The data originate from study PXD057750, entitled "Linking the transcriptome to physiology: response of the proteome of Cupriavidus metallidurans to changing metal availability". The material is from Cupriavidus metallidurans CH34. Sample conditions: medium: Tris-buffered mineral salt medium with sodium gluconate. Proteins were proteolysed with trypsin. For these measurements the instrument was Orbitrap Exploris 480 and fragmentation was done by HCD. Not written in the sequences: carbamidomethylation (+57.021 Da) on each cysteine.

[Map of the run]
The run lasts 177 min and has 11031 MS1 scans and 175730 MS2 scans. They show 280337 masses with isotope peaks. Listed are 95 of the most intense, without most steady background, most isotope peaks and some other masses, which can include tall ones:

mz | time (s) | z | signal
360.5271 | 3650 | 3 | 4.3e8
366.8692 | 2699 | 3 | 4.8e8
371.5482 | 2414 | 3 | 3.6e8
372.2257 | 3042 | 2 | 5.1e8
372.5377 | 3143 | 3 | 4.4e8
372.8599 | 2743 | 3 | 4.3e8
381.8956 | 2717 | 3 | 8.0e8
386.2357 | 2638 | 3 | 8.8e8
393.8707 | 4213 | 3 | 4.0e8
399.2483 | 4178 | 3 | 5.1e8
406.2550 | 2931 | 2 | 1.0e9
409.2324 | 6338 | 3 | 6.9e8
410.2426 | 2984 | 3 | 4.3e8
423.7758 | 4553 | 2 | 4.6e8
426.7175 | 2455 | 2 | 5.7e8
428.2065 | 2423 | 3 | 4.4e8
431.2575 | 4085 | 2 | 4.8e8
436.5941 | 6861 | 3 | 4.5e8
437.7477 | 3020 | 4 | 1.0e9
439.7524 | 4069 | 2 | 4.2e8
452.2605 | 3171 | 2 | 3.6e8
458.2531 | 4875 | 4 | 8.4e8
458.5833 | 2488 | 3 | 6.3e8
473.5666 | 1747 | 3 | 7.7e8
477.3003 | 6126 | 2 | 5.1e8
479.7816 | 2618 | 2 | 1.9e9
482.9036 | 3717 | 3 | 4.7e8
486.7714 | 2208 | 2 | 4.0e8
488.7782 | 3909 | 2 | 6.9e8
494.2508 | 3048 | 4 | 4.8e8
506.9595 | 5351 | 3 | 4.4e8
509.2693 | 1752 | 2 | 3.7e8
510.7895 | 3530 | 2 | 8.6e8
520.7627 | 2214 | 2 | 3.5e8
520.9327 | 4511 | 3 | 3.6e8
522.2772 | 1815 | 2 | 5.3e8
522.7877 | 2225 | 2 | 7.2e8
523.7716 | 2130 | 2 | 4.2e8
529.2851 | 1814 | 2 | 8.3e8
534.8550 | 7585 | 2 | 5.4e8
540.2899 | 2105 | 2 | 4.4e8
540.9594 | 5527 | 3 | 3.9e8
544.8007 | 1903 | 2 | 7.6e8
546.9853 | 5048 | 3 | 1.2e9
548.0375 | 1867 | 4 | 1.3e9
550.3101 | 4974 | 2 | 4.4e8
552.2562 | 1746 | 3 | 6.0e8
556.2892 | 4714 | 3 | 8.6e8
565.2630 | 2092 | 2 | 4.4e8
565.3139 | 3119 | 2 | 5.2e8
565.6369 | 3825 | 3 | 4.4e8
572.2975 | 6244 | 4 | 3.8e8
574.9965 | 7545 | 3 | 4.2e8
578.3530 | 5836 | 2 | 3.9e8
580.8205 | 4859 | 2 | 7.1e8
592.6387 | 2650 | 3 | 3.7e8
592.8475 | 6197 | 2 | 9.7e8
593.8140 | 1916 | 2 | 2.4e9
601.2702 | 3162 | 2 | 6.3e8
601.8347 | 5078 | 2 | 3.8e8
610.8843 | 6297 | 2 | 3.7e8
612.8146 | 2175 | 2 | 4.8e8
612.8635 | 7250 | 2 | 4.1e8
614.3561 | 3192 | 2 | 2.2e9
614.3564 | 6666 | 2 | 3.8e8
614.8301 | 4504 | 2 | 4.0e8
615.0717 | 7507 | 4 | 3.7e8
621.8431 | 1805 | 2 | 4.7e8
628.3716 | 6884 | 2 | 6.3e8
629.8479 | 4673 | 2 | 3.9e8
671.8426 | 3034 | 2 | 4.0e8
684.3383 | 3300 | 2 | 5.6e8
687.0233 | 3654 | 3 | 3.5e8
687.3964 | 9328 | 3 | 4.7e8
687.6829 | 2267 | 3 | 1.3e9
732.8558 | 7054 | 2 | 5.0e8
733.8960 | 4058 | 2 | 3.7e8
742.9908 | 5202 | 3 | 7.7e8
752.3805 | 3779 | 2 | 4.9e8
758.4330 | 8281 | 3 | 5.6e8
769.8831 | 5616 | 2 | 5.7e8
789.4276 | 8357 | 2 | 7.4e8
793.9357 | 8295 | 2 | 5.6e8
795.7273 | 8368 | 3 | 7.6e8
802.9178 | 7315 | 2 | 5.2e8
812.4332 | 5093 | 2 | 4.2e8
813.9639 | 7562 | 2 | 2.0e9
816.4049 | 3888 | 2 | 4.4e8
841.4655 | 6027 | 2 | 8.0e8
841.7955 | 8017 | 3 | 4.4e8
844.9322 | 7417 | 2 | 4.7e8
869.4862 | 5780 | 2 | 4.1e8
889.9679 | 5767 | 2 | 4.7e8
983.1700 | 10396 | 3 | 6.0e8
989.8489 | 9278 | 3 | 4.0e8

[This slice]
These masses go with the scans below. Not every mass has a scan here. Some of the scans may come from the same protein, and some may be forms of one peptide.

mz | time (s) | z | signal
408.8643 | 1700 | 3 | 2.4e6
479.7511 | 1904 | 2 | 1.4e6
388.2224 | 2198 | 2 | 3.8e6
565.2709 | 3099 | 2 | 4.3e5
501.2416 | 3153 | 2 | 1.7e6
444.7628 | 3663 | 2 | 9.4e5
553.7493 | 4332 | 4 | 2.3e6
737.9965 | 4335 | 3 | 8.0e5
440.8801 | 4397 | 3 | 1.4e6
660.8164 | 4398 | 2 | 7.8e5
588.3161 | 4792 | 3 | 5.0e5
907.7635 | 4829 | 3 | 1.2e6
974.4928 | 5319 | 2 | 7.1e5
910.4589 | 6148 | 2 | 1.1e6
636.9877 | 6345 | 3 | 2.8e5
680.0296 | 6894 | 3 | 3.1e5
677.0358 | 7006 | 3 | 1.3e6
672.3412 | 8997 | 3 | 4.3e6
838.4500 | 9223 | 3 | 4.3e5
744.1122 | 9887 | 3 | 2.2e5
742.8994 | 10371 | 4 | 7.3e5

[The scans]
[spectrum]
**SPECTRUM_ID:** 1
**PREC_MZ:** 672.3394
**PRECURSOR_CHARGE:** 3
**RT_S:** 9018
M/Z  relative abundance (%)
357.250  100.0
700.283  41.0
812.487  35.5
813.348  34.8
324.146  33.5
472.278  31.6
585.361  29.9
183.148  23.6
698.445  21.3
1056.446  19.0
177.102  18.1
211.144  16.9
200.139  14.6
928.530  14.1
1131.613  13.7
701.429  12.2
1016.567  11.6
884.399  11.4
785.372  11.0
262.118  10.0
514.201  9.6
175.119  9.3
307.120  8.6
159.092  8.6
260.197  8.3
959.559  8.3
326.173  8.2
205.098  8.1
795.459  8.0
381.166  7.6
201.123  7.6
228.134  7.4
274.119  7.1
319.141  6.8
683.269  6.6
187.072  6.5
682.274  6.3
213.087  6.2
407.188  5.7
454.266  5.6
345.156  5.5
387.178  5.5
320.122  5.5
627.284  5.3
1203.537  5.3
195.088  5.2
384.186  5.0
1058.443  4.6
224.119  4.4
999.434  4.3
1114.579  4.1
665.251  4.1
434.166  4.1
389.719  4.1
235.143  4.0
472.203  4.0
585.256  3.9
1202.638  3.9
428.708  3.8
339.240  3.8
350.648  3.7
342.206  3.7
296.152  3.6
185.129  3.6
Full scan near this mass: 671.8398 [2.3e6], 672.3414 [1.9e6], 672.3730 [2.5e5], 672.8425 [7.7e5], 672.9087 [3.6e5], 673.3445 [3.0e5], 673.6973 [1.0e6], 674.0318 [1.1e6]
Annotated peaks:
- 260.197: y(2)+ +IK
- 357.250: y(3)+ +P
- 472.278: y(4)+ +D
- 585.361: y(5)+ +L
- 698.445: y(6)+ +L
- 812.487: y(7)+ +N
- 959.559: y(8)+ +F
- 1016.567: y(9)+ +G
- 1131.613: y(10)+ +D
- 1202.638: y(11)+ +A
- 324.146: b(2)+ +WH
- 381.166: b(3)+ +G
- 585.256: b(5)+ +FG
- 700.283: b(6)+ +D
- 350.648: b(6)++
- 407.188: b(7)++ +L
- 884.399: b(8)+ +A
- 999.434: b(9)+ +D
- 1056.446: b(10)+ +G
- 1203.537: b(11)+ +F
- 339.240: y(3)-H2O+
- 454.266: y(4)-H2O+
- 795.459: y(7)-NH3+
- 1114.579: y(10)-NH3+
- 682.274: b(6)-H2O+
- 296.152: a(2)+
- 177.102: internal GF-CO
- 183.148: internal PI-CO
- 185.129: internal LA
- 187.072: internal AD
- 195.088: internal HG
- 200.139: internal NL-CO
- 205.098: internal GF
- 211.144: internal PI
- 213.087: internal DP
- 228.134: internal NL
- 262.118: internal FN
- 319.141: internal GFN
- 320.122: internal FGD
- 326.173: internal LDP
- 434.166: internal DGFN
- 159.092: immonium W
Proposed peptides:
  WHGFGDLADGFNLLDPIK, 0.99
Source protein: Arginine/lysine/ornithine decarboxylase (ldcC, Q1LJP9)

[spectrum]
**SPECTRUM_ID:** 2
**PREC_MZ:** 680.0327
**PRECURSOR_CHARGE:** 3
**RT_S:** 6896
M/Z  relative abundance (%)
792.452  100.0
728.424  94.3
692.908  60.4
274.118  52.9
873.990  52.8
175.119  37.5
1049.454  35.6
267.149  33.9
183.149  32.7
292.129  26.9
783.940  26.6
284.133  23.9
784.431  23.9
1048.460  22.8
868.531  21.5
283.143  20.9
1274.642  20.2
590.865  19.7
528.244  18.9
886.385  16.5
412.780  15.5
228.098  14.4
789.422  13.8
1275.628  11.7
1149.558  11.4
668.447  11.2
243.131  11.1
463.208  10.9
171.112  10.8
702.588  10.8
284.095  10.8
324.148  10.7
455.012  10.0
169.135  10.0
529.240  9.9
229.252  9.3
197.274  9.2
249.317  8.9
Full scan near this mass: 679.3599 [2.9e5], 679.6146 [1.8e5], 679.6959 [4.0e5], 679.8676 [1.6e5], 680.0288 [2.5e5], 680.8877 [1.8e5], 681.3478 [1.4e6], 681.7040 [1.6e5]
Annotated peaks:
- 175.119: y(1)+ +R
- 668.447: y(6)+
- 412.780: y(7)++ +R
- 590.865: y(10)++ +LNE
- 692.908: y(12)++ +GF
- 728.424: y(13)++ +A
- 792.452: y(14)++ +Q
- 873.990: y(15)++ +Y
- 292.129: b(3)+ +GSF
- 783.940: y(14)-NH3++
- 274.118: b(3)-H2O+
- 171.112: internal VA
Proposed peptides:
  GSFYQAGFLNERPLVALR, 0.90
Source protein: Formate dehydrogenase-specific chaperone (torD, Q1LJP0)

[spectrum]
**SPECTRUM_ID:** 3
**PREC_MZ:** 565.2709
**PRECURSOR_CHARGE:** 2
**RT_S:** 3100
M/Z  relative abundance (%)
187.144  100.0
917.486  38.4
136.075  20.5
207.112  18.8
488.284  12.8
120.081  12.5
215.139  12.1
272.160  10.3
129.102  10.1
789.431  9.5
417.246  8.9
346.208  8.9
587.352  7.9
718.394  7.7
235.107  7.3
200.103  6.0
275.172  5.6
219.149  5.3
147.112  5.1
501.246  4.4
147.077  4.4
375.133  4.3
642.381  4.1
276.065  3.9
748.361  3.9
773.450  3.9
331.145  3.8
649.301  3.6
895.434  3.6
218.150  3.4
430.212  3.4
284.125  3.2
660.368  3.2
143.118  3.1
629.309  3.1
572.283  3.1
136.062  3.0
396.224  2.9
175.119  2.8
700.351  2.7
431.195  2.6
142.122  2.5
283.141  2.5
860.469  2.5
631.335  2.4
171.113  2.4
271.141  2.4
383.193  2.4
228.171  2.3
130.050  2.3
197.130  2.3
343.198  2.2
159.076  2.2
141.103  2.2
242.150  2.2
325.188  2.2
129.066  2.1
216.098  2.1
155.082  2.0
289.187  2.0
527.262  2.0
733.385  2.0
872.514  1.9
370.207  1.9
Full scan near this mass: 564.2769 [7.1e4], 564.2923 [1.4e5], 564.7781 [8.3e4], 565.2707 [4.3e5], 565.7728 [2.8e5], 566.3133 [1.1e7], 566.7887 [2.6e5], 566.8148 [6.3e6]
Annotated peaks:
- 147.077: y(1)+ +Q
- 275.172: y(2)+ +K
- 649.301: y(5)+ +DCV
- 748.361: y(6)+ +V
- 895.434: y(7)+ +F
- 235.107: b(2)+ +AY
- 129.066: y(1)-H2O+
- 130.050: y(1)-NH3+
- 207.112: a(2)+
- 120.081: immonium F
- 136.075: immonium Y
Proposed peptides:
  AYFVDCVKQ, 0.75
Source protein: Arginine/lysine/ornithine decarboxylase (ldcC, Q1LJP9), if the peptide is right

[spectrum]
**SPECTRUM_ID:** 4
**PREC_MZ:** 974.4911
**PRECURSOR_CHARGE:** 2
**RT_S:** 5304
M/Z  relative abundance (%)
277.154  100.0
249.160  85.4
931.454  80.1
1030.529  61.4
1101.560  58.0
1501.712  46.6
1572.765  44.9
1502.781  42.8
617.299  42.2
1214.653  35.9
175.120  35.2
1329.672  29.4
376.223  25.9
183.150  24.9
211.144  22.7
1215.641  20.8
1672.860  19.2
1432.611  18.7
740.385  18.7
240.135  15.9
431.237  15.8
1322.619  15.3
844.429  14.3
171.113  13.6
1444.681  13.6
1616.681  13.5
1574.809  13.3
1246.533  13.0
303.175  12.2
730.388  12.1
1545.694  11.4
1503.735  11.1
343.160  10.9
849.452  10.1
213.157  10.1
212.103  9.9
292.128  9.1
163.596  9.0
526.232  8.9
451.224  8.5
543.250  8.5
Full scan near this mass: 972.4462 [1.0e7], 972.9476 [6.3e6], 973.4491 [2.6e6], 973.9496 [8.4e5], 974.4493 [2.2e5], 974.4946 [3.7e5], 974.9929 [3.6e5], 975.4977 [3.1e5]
Annotated peaks:
- 175.120: y(1)+ +R
- 303.175: y(2)+ +Q
- 431.237: y(3)+ +Q
- 617.299: y(5)+ +GE
- 730.388: y(6)+ +L
- 844.429: y(7)+ +N
- 931.454: y(8)+ +S
- 1030.529: y(9)+ +V
- 1101.560: y(10)+ +A
- 1214.653: y(11)+ +L
- 1329.672: y(12)+ +D
- 1444.681: y(13)+ +D
- 1501.712: y(14)+ +G
- 1572.765: y(15)+ +A
- 277.154: b(2)+ +YL
- 376.223: b(3)+ +V
- 543.250: y(4)-NH3+
- 249.160: a(2)+
- 171.113: internal VA
- 213.157: internal LV
- 343.160: internal VAGD
Proposed peptides:
  YLVAGDDLAVSNLGEQQR, 0.99
Source protein: Formate dehydrogenase-specific chaperone (torD, Q1LJP0)

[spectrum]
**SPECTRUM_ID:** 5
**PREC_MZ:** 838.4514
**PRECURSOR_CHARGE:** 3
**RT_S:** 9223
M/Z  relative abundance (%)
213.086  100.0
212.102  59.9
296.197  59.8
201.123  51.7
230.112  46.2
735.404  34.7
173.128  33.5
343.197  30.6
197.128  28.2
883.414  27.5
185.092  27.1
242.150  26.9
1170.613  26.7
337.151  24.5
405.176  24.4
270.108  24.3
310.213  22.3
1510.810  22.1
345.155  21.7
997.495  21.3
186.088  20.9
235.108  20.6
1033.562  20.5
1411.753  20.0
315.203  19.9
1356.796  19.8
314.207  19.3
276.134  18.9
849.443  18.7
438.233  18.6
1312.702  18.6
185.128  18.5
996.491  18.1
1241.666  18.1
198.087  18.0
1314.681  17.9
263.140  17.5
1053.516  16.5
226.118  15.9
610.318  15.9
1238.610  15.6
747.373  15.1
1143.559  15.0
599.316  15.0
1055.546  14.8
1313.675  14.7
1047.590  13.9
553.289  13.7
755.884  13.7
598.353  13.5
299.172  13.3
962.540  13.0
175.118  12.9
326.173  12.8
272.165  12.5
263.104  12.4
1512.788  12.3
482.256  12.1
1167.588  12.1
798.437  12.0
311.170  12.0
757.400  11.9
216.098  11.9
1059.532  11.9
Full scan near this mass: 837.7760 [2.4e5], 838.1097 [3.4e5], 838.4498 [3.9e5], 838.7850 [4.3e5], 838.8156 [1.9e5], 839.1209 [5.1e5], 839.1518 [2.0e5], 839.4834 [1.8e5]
Annotated peaks:
- 438.233: y(3)+ +YQK
- 735.404: y(6)+ +PSL
- 849.443: y(7)+ +N
- 962.540: y(8)+ +I
- 1033.562: y(9)+ +A
- 1170.613: y(10)+ +H
- 1241.666: y(11)+ +A
- 1312.702: y(12)+ +A
- 1411.753: y(13)+ +V
- 1510.810: y(14)+ +V
- 311.170: y(5)-NH3++
Proposed peptides:
  SAPDGYSLLVVVAAHAINPSLYQK, 0.90
Source protein: Extra-cytoplasmic Solute Receptor (bug, Q1LML9)

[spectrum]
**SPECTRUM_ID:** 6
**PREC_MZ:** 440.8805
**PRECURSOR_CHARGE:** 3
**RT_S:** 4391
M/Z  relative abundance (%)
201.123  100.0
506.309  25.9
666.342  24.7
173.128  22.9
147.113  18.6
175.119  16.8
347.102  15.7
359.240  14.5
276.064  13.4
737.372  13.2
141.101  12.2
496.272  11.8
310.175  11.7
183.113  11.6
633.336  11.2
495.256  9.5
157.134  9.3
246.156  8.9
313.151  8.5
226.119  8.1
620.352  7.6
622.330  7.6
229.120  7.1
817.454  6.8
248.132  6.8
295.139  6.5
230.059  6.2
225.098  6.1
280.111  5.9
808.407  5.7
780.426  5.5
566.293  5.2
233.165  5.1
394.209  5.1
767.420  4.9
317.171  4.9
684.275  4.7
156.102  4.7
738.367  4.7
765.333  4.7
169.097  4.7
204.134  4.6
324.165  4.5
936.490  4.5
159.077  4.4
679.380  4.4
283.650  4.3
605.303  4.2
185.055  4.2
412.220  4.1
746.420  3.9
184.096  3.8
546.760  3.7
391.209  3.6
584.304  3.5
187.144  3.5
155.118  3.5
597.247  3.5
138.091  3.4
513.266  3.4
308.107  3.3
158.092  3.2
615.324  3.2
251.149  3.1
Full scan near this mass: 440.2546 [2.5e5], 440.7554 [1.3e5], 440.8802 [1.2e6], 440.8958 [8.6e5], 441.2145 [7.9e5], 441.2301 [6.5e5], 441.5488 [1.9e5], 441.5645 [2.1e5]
Annotated peaks:
- 147.113: y(1)+ +K
- 310.175: y(2)+ +Y
- 496.272: y(4)+ +SV
- 633.336: y(5)+ +H
- 317.171: y(5)++
- 746.420: y(6)+ +I
- 817.454: y(7)+ +A
- 546.760: y(9)++ +CD
- 229.120: b(2)+ +DL
- 615.324: y(5)-H2O+
- 201.123: a(2)+
- 324.165: internal HSV
- 347.102: internal CDA
Proposed peptides:
  DLCDAIHSVYK, 0.99
Source protein: Arginine/lysine/ornithine decarboxylase (ldcC, Q1LJP9)

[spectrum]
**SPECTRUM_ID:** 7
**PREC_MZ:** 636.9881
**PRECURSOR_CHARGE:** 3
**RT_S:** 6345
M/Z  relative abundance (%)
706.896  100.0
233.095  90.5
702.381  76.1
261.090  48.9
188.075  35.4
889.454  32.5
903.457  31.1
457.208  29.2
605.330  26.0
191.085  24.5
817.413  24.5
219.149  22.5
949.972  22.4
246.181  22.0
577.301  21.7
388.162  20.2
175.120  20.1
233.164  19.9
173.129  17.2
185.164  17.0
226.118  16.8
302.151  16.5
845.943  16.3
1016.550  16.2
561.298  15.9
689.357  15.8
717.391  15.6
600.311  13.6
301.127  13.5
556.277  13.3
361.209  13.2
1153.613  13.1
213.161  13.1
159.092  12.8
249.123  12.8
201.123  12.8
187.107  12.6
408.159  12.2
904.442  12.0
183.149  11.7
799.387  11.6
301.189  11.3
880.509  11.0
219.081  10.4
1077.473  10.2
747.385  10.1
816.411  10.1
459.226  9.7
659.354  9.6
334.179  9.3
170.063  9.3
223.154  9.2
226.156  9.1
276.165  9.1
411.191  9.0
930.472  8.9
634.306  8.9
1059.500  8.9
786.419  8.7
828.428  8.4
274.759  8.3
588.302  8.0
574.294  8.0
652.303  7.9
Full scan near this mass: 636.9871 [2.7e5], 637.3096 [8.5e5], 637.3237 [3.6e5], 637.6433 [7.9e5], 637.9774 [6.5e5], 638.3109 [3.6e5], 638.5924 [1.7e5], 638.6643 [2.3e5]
Annotated peaks:
- 175.120: y(1)+ +R
- 561.298: y(5)+
- 717.391: y(7)+ +GV
- 706.896: y(13)++
- 845.943: y(15)++ +YD
- 889.454: y(16)++ +S
- 219.081: b(2)+ +MS
- 191.085: a(2)+
Proposed peptides:
  MSYDPIRDLTGVSEIGR, 0.90
Source protein: Extra-cytoplasmic Solute Receptor (bug, Q1LML9)
Apparently also in the isolation window: MEFVSYHLSNPPFDVK [z=3] - y(2)+ 246.181, b(2)+ 261.090, y(3)+ 361.209, b(3)+ 408.159, y(5)+ 605.330, y(6)+ 702.381, y(8)+ 903.457

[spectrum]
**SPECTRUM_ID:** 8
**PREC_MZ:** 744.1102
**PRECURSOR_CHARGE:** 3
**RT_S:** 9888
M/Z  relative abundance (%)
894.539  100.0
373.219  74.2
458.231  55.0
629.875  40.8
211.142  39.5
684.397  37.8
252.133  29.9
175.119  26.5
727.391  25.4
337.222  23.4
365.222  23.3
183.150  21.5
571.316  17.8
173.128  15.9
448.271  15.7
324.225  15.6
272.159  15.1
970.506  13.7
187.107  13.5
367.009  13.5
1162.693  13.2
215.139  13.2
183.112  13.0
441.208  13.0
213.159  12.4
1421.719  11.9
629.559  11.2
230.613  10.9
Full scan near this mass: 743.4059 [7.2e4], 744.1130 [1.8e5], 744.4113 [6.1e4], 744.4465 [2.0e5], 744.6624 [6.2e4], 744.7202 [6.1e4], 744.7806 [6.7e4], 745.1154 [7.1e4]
Annotated peaks:
- 175.119: y(1)+ +R
- 458.231: y(4)+ +PGE
- 571.316: y(5)+ +I
- 684.397: y(6)+ +L
- 894.539: y(8)+ +PL
- 629.875: y(12)++
- 272.159: b(3)+ +VTA
- 441.208: y(4)-NH3+
- 183.112: b(2)-H2O+
- 173.128: a(2)+
- 183.150: internal IP-CO
- 211.142: internal IP
- 215.139: internal LT
- 252.133: internal PPG
- 324.225: internal IPL
Proposed peptides:
  VTAILLTPYPPGIPLLIPGER, 0.90
Source protein: Arginine/lysine/ornithine decarboxylase (ldcC, Q1LJP9)

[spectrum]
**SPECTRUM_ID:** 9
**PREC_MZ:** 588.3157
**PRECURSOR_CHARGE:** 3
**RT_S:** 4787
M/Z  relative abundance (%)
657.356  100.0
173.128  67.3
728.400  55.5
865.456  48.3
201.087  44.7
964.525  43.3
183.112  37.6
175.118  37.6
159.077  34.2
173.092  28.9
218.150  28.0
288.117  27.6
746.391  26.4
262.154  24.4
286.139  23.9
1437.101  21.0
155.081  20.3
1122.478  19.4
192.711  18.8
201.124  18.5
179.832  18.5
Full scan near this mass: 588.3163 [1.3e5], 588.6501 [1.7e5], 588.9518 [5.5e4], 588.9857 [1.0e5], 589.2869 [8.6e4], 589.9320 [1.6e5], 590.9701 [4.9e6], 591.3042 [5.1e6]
Annotated peaks:
- 218.150: y(2)+ +AK
- 657.356: y(6)+
- 728.400: y(7)+ +A
- 865.456: y(8)+ +H
- 964.525: y(9)+ +V
- 746.391: y(14)++
- 201.124: b(2)+ +LS
- 183.112: b(2)-H2O+
- 173.128: a(2)+
- 159.077: internal SA
- 173.092: internal AE-CO
- 201.087: internal AE
- 286.139: internal DAV
Proposed peptides:
  LSAELDAVVHAPDVQAK, 0.90
Source protein: Extra-cytoplasmic Solute Receptor (bug, Q1LML9)

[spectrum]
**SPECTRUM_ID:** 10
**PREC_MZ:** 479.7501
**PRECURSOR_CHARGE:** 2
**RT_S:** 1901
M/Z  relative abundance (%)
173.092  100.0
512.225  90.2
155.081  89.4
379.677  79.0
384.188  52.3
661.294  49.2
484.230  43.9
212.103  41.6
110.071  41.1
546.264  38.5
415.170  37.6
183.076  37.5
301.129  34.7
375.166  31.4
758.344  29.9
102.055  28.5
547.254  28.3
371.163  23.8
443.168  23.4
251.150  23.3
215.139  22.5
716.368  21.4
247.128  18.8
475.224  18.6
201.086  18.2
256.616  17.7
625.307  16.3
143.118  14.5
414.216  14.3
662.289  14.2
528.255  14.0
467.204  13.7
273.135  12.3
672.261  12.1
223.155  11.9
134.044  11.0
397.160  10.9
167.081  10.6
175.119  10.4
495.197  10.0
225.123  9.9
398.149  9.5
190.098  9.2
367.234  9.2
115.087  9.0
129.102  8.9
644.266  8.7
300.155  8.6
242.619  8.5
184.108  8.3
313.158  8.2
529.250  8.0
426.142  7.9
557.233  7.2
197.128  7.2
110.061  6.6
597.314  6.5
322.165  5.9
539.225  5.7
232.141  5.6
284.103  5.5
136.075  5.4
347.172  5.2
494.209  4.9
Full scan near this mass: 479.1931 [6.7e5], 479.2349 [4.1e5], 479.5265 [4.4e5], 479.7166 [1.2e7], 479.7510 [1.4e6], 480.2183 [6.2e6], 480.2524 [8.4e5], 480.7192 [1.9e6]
Annotated peaks:
- 175.119: y(1)+ +R
- 232.141: y(2)+ +G
- 475.224: y(5)+ +GGE
- 546.264: y(6)+ +A
- 716.368: y(8)+ +GI
- 300.155: b(3)+ +ELG
- 528.255: y(6)-H2O+
- 225.123: b(2)-H2O+
- 102.055: a(1)+
- 215.139: a(2)+
Proposed peptides:
  ELGIAGGEGR, 0.90
Source protein: Ferredoxin (Modular protein) (Rmet_0227, Q1LRW3)

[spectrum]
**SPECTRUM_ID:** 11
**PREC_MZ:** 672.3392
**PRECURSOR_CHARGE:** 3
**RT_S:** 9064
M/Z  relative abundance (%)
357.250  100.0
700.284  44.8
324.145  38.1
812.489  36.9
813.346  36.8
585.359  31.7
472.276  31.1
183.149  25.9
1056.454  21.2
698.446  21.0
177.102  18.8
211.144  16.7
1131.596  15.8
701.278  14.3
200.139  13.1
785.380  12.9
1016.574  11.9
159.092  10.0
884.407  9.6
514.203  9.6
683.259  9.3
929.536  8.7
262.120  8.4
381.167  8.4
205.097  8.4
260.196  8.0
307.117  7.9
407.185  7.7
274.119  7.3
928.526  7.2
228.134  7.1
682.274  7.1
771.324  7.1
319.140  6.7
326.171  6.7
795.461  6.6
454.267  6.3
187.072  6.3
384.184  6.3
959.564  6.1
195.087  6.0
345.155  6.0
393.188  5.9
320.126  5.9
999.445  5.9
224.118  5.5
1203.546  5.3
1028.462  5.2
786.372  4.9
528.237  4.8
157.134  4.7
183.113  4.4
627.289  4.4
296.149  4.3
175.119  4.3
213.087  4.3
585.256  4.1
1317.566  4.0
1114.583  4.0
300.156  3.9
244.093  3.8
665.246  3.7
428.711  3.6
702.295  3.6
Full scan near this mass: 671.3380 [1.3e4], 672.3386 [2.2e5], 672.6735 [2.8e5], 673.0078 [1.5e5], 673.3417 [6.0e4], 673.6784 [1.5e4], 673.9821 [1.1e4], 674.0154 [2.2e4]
The same precursor as scan 1. The peaks in common include that scan's y(3)+, y(4)+, y(5)+, y(6)+, y(7)+, y(8)+, y(9)+ and y(10)+.
Annotated peaks:
- 260.196: y(2)+ +IK
- 357.250: y(3)+ +P
- 472.276: y(4)+ +D
- 585.359: y(5)+ +L
- 698.446: y(6)+ +L
- 812.489: y(7)+ +N
- 959.564: y(8)+ +F
- 1016.574: y(9)+ +G
- 1131.596: y(10)+ +D
- 324.145: b(2)+ +WH
- 381.167: b(3)+ +G
- 528.237: b(4)+ +F
- 585.256: b(5)+ +G
- 700.284: b(6)+ +D
- 407.185: b(7)++ +L
- 884.407: b(8)+ +A
- 999.445: b(9)+ +D
- 1056.454: b(10)+ +G
- 1317.566: b(12)+ +FN
- 454.267: y(4)-H2O+
- 795.461: y(7)-NH3+
- 1114.583: y(10)-NH3+
- 682.274: b(6)-H2O+
- 296.149: a(2)+
- 1028.462: a(10)+
- 177.102: internal GF-CO
- 183.149: internal PI-CO
- 187.072: internal AD
- 195.087: internal HG
- 200.139: internal NL-CO
- 205.097: internal GF
- 211.144: internal PI
- 213.087: internal DP
- 228.134: internal NL
- 244.093: internal ADG
- 262.120: internal FN
- 300.156: internal DLA
- 319.140: internal GFN
- 320.126: internal FGD
- 326.171: internal LDP
- 159.092: immonium W
Proposed peptides:
  WHGFGDLADGFNLLDPIK, 0.99
Source protein: Arginine/lysine/ornithine decarboxylase (ldcC, Q1LJP9)

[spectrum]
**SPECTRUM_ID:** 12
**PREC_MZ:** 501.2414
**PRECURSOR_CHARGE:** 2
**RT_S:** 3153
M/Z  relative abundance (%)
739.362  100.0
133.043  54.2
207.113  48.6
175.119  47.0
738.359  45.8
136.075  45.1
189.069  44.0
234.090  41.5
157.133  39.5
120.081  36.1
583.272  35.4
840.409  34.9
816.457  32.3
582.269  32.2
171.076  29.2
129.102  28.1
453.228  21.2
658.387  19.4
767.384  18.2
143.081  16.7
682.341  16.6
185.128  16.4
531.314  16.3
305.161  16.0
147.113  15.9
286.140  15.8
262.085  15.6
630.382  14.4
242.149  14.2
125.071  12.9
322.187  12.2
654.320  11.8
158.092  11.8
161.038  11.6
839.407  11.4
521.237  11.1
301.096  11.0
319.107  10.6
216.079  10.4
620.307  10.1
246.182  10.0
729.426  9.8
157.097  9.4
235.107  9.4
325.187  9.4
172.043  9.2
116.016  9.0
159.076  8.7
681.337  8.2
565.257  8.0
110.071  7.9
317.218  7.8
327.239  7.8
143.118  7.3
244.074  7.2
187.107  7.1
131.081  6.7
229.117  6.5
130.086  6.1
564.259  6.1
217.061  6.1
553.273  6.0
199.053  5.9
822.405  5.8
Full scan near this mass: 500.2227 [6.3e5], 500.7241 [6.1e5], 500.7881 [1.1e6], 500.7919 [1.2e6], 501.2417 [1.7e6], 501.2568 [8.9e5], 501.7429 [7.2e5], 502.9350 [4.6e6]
Annotated peaks:
- 147.113: y(1)+ +K
- 246.182: y(2)+ +V
- 521.237: y(4)+ +DC
- 620.307: y(5)+ +V
- 767.384: y(6)+ +F
- 235.107: b(2)+ +AY
- 129.102: y(1)-H2O+
- 130.086: y(1)-NH3+
- 207.113: a(2)+
- 120.081: immonium F
- 133.043: immonium C(cam)
- 136.075: immonium Y
Proposed peptides:
  AYFVDCVK, 0.99
Source protein: Arginine/lysine/ornithine decarboxylase (ldcC, Q1LJP9)

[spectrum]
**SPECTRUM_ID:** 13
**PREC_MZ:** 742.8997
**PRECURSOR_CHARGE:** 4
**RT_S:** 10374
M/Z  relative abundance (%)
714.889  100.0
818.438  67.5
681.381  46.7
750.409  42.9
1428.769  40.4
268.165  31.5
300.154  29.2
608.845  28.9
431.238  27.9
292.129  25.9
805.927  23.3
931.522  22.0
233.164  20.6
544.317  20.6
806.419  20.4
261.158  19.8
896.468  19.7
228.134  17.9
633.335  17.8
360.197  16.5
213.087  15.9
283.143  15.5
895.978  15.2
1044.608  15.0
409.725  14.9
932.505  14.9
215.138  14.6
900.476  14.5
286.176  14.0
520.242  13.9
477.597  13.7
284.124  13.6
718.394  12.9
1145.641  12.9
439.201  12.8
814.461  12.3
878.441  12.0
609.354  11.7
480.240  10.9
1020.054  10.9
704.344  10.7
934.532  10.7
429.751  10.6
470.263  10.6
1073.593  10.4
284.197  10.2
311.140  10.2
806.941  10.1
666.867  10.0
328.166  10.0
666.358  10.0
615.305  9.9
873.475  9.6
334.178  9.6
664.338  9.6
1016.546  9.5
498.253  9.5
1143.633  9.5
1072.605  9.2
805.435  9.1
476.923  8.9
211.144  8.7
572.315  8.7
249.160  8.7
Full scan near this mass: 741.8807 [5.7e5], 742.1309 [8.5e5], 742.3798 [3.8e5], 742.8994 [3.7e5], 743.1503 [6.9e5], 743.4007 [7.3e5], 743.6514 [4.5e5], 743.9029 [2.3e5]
Annotated peaks:
- 360.197: y(3)+ +ANR
- 431.238: y(4)+ +A
- 544.317: y(5)+ +I
- 681.381: y(6)+ +H
- 818.438: y(7)+ +H
- 409.725: y(7)++
- 931.522: y(8)+ +L
- 1044.608: y(9)+ +L
- 1145.641: y(10)+ +T
- 608.845: y(11)++ +A
- 666.358: y(12)++ +D
- 1428.769: y(13)+ +P
- 714.889: y(13)++
- 476.923: y(13)+++
- 750.409: y(14)++ +A
- 895.978: y(16)++ +YQ
- 300.154: b(3)+ +ADL
- 520.242: b(5)+ +YG
- 633.335: b(6)+ +L
- 805.435: y(15)-H2O++
- 805.927: y(15)-NH3++
- 615.305: b(6)-H2O+
- 900.476: b(9)-H2O+
- 213.087: internal PD
- 215.138: internal TL
- 233.164: internal LF-CO
- 261.158: internal LF
- 268.165: internal LAT-H2O
- 283.143: internal FY-CO
- 284.124: internal APD
- 284.197: internal GLL
- 286.176: internal LAT
- 292.129: internal YQ
- 311.140: internal FY
- 334.178: internal LYG
- 439.201: internal FYQ
- 498.253: internal PDATL
Proposed peptides:
  ADLYGLLATLFYQAPDATLLHHIAANR, 0.99
Source protein: Formate dehydrogenase-specific chaperone (torD, Q1LJP0)

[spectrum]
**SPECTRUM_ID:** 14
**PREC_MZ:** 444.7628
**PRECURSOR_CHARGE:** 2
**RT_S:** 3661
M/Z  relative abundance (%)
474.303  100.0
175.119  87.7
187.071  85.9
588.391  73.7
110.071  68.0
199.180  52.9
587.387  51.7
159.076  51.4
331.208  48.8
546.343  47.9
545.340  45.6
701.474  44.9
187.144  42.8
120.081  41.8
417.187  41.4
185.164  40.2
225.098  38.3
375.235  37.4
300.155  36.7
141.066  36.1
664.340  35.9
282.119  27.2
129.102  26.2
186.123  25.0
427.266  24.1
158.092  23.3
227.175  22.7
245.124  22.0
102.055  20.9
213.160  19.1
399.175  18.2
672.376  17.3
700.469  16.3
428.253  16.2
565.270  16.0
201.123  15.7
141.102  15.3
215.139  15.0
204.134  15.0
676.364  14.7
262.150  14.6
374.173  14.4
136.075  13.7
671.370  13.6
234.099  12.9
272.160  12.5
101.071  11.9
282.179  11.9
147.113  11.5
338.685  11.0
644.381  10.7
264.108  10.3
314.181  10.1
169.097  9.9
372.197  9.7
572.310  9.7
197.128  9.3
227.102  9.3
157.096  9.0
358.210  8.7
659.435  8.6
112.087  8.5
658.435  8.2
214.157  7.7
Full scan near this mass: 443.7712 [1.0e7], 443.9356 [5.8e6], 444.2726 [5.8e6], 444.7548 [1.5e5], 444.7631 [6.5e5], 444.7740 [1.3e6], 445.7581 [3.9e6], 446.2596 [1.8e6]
Annotated peaks: none made
Proposed peptides: none found

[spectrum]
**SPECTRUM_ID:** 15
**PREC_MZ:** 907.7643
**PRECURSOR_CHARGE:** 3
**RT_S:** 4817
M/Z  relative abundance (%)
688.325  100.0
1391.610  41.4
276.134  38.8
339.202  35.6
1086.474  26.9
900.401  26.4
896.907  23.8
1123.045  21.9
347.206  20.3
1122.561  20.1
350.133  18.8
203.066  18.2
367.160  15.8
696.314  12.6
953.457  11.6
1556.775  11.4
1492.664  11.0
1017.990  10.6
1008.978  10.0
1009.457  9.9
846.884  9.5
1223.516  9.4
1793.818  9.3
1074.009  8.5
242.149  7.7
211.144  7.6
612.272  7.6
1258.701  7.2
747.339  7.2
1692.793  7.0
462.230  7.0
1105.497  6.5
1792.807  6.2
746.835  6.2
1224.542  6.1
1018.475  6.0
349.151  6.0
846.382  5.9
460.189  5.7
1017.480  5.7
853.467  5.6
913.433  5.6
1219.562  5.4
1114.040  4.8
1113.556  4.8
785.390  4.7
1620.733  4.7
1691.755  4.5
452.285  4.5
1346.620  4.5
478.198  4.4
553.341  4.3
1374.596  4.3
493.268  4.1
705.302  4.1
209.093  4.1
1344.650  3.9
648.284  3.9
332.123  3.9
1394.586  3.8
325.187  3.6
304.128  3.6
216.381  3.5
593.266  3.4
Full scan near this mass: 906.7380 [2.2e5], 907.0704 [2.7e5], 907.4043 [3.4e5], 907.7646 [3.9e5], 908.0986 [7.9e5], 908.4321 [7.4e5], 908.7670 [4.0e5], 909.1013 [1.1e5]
Annotated peaks:
- 347.206: y(3)+ +TAR
- 462.230: y(4)+ +D
- 900.401: y(8)+
- 1086.474: y(10)+ +GE
- 1223.516: y(11)+ +H
- 612.272: y(11)++
- 1391.610: y(13)+ +PA
- 696.314: y(13)++
- 1492.664: y(14)+ +T
- 746.835: y(14)++
- 1620.733: y(15)+ +Q
- 1691.755: y(16)+ +A
- 846.382: y(16)++
- 1792.807: y(17)+ +T
- 896.907: y(17)++
- 953.457: y(18)++ +L
- 1074.009: y(20)++ +IQ
- 1122.561: y(21)++ +P
- 203.066: b(2)+ +SD
- 350.133: b(3)+ +F
- 478.198: b(4)+ +Q
- 688.325: b(6)+ +PI
- 1017.480: b(19)++
- 1374.596: y(13)-NH3+
- 1113.556: y(21)-H2O++
- 1114.040: y(21)-NH3++
- 332.123: b(3)-H2O+
- 460.189: b(4)-H2O+
- 1008.978: b(19)-NH3++
- 211.144: internal PI
- 242.149: internal IQ
- 276.134: internal FQ
- 339.202: internal QPI
- 452.285: internal PIQL
- 747.339: y(14)++ 13C
- 846.884: y(16)++ 13C
- 1017.990: b(19)++ 13C
- 1793.818: y(17)+ 13C
Proposed peptides:
  SDFQPIQLTAQTPAHGEPDPEDTAR, 0.99
Source protein: Formate dehydrogenase-specific chaperone (torD, Q1LJP0)

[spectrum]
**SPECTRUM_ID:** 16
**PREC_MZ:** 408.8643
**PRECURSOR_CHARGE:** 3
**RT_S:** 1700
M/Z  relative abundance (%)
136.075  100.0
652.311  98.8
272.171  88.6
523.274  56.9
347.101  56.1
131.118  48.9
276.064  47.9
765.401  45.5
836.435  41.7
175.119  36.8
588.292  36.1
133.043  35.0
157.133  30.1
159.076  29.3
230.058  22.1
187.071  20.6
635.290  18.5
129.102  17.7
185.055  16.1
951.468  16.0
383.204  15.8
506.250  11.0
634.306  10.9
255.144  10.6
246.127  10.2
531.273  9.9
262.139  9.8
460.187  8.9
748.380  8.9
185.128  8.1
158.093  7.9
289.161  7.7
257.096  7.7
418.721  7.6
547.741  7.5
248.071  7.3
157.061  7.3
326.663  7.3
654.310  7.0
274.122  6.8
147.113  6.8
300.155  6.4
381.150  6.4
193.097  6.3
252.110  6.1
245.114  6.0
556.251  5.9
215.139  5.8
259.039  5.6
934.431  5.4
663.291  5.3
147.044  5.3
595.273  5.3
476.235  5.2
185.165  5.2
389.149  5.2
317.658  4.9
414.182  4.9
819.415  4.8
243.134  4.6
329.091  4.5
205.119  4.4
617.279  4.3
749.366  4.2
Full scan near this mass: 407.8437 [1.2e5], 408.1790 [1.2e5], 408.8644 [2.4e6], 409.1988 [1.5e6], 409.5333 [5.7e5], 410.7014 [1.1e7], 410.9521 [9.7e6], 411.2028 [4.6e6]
Annotated peaks:
- 175.119: y(1)+ +R
- 272.171: y(2)+ +P
- 205.119: y(3)++ +H
- 523.274: y(4)+ +N
- 262.139: y(4)++
- 652.311: y(5)+ +E
- 326.663: y(5)++
- 765.401: y(6)+ +L
- 383.204: y(6)++
- 836.435: y(7)+ +A
- 418.721: y(7)++
- 951.468: y(8)+ +D
- 476.235: y(8)++
- 556.251: y(9)++ +C
- 274.122: b(2)+ +LC
- 389.149: b(3)+ +D
- 460.187: b(4)+ +A
- 158.093: y(1)-NH3+
- 255.144: y(2)-NH3+
- 506.250: y(4)-NH3+
- 634.306: y(5)-H2O+
- 635.290: y(5)-NH3+
- 317.658: y(5)-H2O++
- 748.380: y(6)-NH3+
- 819.415: y(7)-NH3+
- 934.431: y(8)-NH3+
- 547.741: y(9)-NH3++
- 246.127: a(2)+
- 157.133: internal AL-CO
- 159.076: internal DA-CO
- 185.128: internal AL
- 187.071: internal DA
- 215.139: internal LE-CO
- 243.134: internal LE
- 248.071: internal CD-CO
- 252.110: internal NH
- 276.064: internal CD
- 300.155: internal DAL
- 347.101: internal CDA
- 381.150: internal ENH
- 133.043: immonium C(cam)
Proposed peptides:
  LCDALENHPR, 0.99
Source protein: Formate dehydrogenase-specific chaperone (torD, Q1LJP0)

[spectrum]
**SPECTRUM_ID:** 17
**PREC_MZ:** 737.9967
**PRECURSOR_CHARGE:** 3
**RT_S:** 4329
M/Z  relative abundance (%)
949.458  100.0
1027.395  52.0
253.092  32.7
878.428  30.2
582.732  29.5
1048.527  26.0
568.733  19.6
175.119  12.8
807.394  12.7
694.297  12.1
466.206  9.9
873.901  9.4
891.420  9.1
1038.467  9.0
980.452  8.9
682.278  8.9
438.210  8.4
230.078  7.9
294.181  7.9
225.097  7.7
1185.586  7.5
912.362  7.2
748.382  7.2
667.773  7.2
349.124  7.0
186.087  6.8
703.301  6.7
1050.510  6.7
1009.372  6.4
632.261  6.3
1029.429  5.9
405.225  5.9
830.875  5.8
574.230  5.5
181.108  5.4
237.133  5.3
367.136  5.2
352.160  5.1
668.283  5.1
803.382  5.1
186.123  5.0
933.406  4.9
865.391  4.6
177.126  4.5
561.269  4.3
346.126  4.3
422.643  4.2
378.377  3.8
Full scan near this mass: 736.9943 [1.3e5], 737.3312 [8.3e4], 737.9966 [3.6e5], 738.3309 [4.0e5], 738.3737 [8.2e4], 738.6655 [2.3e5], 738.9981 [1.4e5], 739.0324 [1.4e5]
Annotated peaks:
- 175.119: y(1)+ +R
- 405.225: y(3)+ +VM
- 694.297: y(5)+ +CE
- 807.394: y(6)+ +L
- 878.428: y(7)+ +A
- 949.458: y(8)+ +A
- 1048.527: y(9)+ +V
- 1185.586: y(10)+ +H
- 873.901: y(15)++
- 980.452: y(17)++ +NV
- 253.092: b(2)+ +HD
- 367.136: b(3)+ +N
- 466.206: b(4)+ +V
- 682.278: b(6)+ +SE
- 912.362: b(8)+ +TE
- 1027.395: b(9)+ +D
- 582.732: b(10)++ +H
- 632.261: b(11)++ +V
- 667.773: b(12)++ +A
- 703.301: b(13)++ +A
- 865.391: y(15)-NH3++
- 1029.429: y(18)-NH3++
- 349.124: b(3)-H2O+
- 1009.372: b(9)-H2O+
- 225.097: a(2)+
- 438.210: a(4)+
- 230.078: internal DN
- 237.133: internal HV
- 346.126: internal TED
- 352.160: internal DHV
Proposed peptides:
  HDNVSETEDHVAALCEVMR, 0.99
Source protein: Formate dehydrogenase-specific chaperone (torD, Q1LJP0)

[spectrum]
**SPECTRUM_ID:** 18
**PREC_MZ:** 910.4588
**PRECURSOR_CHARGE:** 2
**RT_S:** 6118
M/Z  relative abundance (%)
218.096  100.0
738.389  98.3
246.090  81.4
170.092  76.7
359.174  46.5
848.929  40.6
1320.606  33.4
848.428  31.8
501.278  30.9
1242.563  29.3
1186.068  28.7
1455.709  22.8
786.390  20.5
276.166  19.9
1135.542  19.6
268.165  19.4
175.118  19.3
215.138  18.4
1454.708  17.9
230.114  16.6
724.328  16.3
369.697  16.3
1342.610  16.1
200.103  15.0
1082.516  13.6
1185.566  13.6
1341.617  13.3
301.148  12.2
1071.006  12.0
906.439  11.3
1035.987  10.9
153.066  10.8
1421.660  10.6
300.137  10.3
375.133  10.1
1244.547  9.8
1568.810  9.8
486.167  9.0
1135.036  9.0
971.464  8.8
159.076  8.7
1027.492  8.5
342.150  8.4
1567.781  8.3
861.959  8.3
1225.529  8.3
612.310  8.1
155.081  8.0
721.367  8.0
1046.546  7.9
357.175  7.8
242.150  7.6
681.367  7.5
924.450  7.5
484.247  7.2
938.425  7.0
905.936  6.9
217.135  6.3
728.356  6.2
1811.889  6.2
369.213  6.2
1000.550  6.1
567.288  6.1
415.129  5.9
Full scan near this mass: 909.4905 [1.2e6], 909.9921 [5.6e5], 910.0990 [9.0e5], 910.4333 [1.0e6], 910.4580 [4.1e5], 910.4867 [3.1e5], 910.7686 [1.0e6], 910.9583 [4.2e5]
Annotated peaks:
- 175.118: y(1)+ +R
- 724.328: y(6)+
- 938.425: y(8)+ +VD
- 1320.606: y(12)+
- 1421.660: y(13)+ +T
- 155.081: b(2)-H2O+
- 268.165: b(3)-H2O+
Proposed peptides:
  ATIITPGLDVDGEFSER, 0.90
Source protein: Arginine/lysine/ornithine decarboxylase (ldcC, Q1LJP9)

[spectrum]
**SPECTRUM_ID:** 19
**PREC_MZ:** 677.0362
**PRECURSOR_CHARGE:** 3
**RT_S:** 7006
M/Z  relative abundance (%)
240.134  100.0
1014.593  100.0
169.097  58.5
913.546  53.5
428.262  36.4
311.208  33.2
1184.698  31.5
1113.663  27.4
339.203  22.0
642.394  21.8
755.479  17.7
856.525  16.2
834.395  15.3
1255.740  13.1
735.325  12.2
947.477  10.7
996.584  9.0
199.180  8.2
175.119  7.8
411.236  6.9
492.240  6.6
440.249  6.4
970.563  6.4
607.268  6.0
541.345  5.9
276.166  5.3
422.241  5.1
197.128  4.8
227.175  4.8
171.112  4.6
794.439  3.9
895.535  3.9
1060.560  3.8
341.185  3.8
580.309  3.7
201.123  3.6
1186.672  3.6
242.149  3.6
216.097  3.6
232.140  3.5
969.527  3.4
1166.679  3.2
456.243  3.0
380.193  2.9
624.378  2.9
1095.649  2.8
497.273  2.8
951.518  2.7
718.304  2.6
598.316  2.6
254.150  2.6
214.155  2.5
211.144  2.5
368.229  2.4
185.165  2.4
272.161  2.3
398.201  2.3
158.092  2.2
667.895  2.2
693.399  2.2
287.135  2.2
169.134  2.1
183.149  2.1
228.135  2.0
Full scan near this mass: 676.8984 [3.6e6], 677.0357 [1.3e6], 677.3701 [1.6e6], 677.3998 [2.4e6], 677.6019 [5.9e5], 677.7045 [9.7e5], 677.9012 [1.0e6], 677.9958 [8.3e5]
Annotated peaks:
- 175.119: y(1)+ +R
- 276.166: y(2)+ +T
- 492.240: y(4)+ +SE
- 607.268: y(5)+ +D
- 735.325: y(6)+ +Q
- 834.395: y(7)+ +V
- 947.477: y(8)+ +L
- 1060.560: y(9)+ +I
- 227.175: b(2)+ +LL
- 969.527: b(10)+
- 158.092: y(1)-NH3+
- 718.304: y(6)-NH3+
- 951.518: b(10)-H2O+
- 199.180: a(2)+
Proposed peptides:
  LLAGLSQASQILVQDSETR, 0.90
Source protein: Arginine/lysine/ornithine decarboxylase (ldcC, Q1LJP9)

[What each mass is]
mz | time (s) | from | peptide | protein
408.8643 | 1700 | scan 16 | LCDALENHPR | torD
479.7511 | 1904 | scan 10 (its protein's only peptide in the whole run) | ELGIAGGEGR | Ferredoxin (Modular protein) (Q1LRW3) (rests on one peptide)
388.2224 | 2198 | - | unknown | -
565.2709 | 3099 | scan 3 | AYFVDCVKQ (uncertain) | ldcC, if the peptide is right
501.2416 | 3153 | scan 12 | AYFVDCVK | ldcC
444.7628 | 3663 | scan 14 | unknown | -
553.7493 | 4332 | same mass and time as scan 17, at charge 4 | HDNVSETEDHVAALCEVMR | torD
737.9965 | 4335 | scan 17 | HDNVSETEDHVAALCEVMR | torD
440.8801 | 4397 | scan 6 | DLCDAIHSVYK | ldcC
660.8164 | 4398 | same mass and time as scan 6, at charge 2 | DLCDAIHSVYK | ldcC
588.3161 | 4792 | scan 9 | LSAELDAVVHAPDVQAK | bug
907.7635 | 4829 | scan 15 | SDFQPIQLTAQTPAHGEPDPEDTAR | torD
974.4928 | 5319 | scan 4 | YLVAGDDLAVSNLGEQQR | torD
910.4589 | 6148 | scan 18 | ATIITPGLDVDGEFSER | ldcC
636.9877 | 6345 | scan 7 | MSYDPIRDLTGVSEIGR | bug
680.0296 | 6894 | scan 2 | GSFYQAGFLNERPLVALR | torD
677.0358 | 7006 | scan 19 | LLAGLSQASQILVQDSETR | ldcC
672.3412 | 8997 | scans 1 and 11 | WHGFGDLADGFNLLDPIK | ldcC
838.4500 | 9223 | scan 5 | SAPDGYSLLVVVAAHAINPSLYQK | bug
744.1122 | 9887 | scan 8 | VTAILLTPYPPGIPLLIPGER | ldcC
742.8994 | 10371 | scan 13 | ADLYGLLATLFYQAPDATLLHHIAANR | torD

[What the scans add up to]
- Scans 1, 6, 8, 11, 12, 18 and 19: 6 peptides of Arginine/lysine/ornithine decarboxylase (ldcC, Q1LJP9). These scans cover residues 398-416, 517-551, 631-641, 687-707 and 746-753 of its 754 residues. Scan 3 may belong here too.
- Scans 2, 4, 13, 15, 16 and 17: 6 peptides of Formate dehydrogenase-specific chaperone (torD, Q1LJP0). These scans cover residues 6-57, 106-123, 134-170 and 183-192 of its 217 residues.
- Scans 5, 7 and 9: 3 peptides of Extra-cytoplasmic Solute Receptor (bug, Q1LML9). These scans cover residues 97-137 and 282-298 of its 337 residues.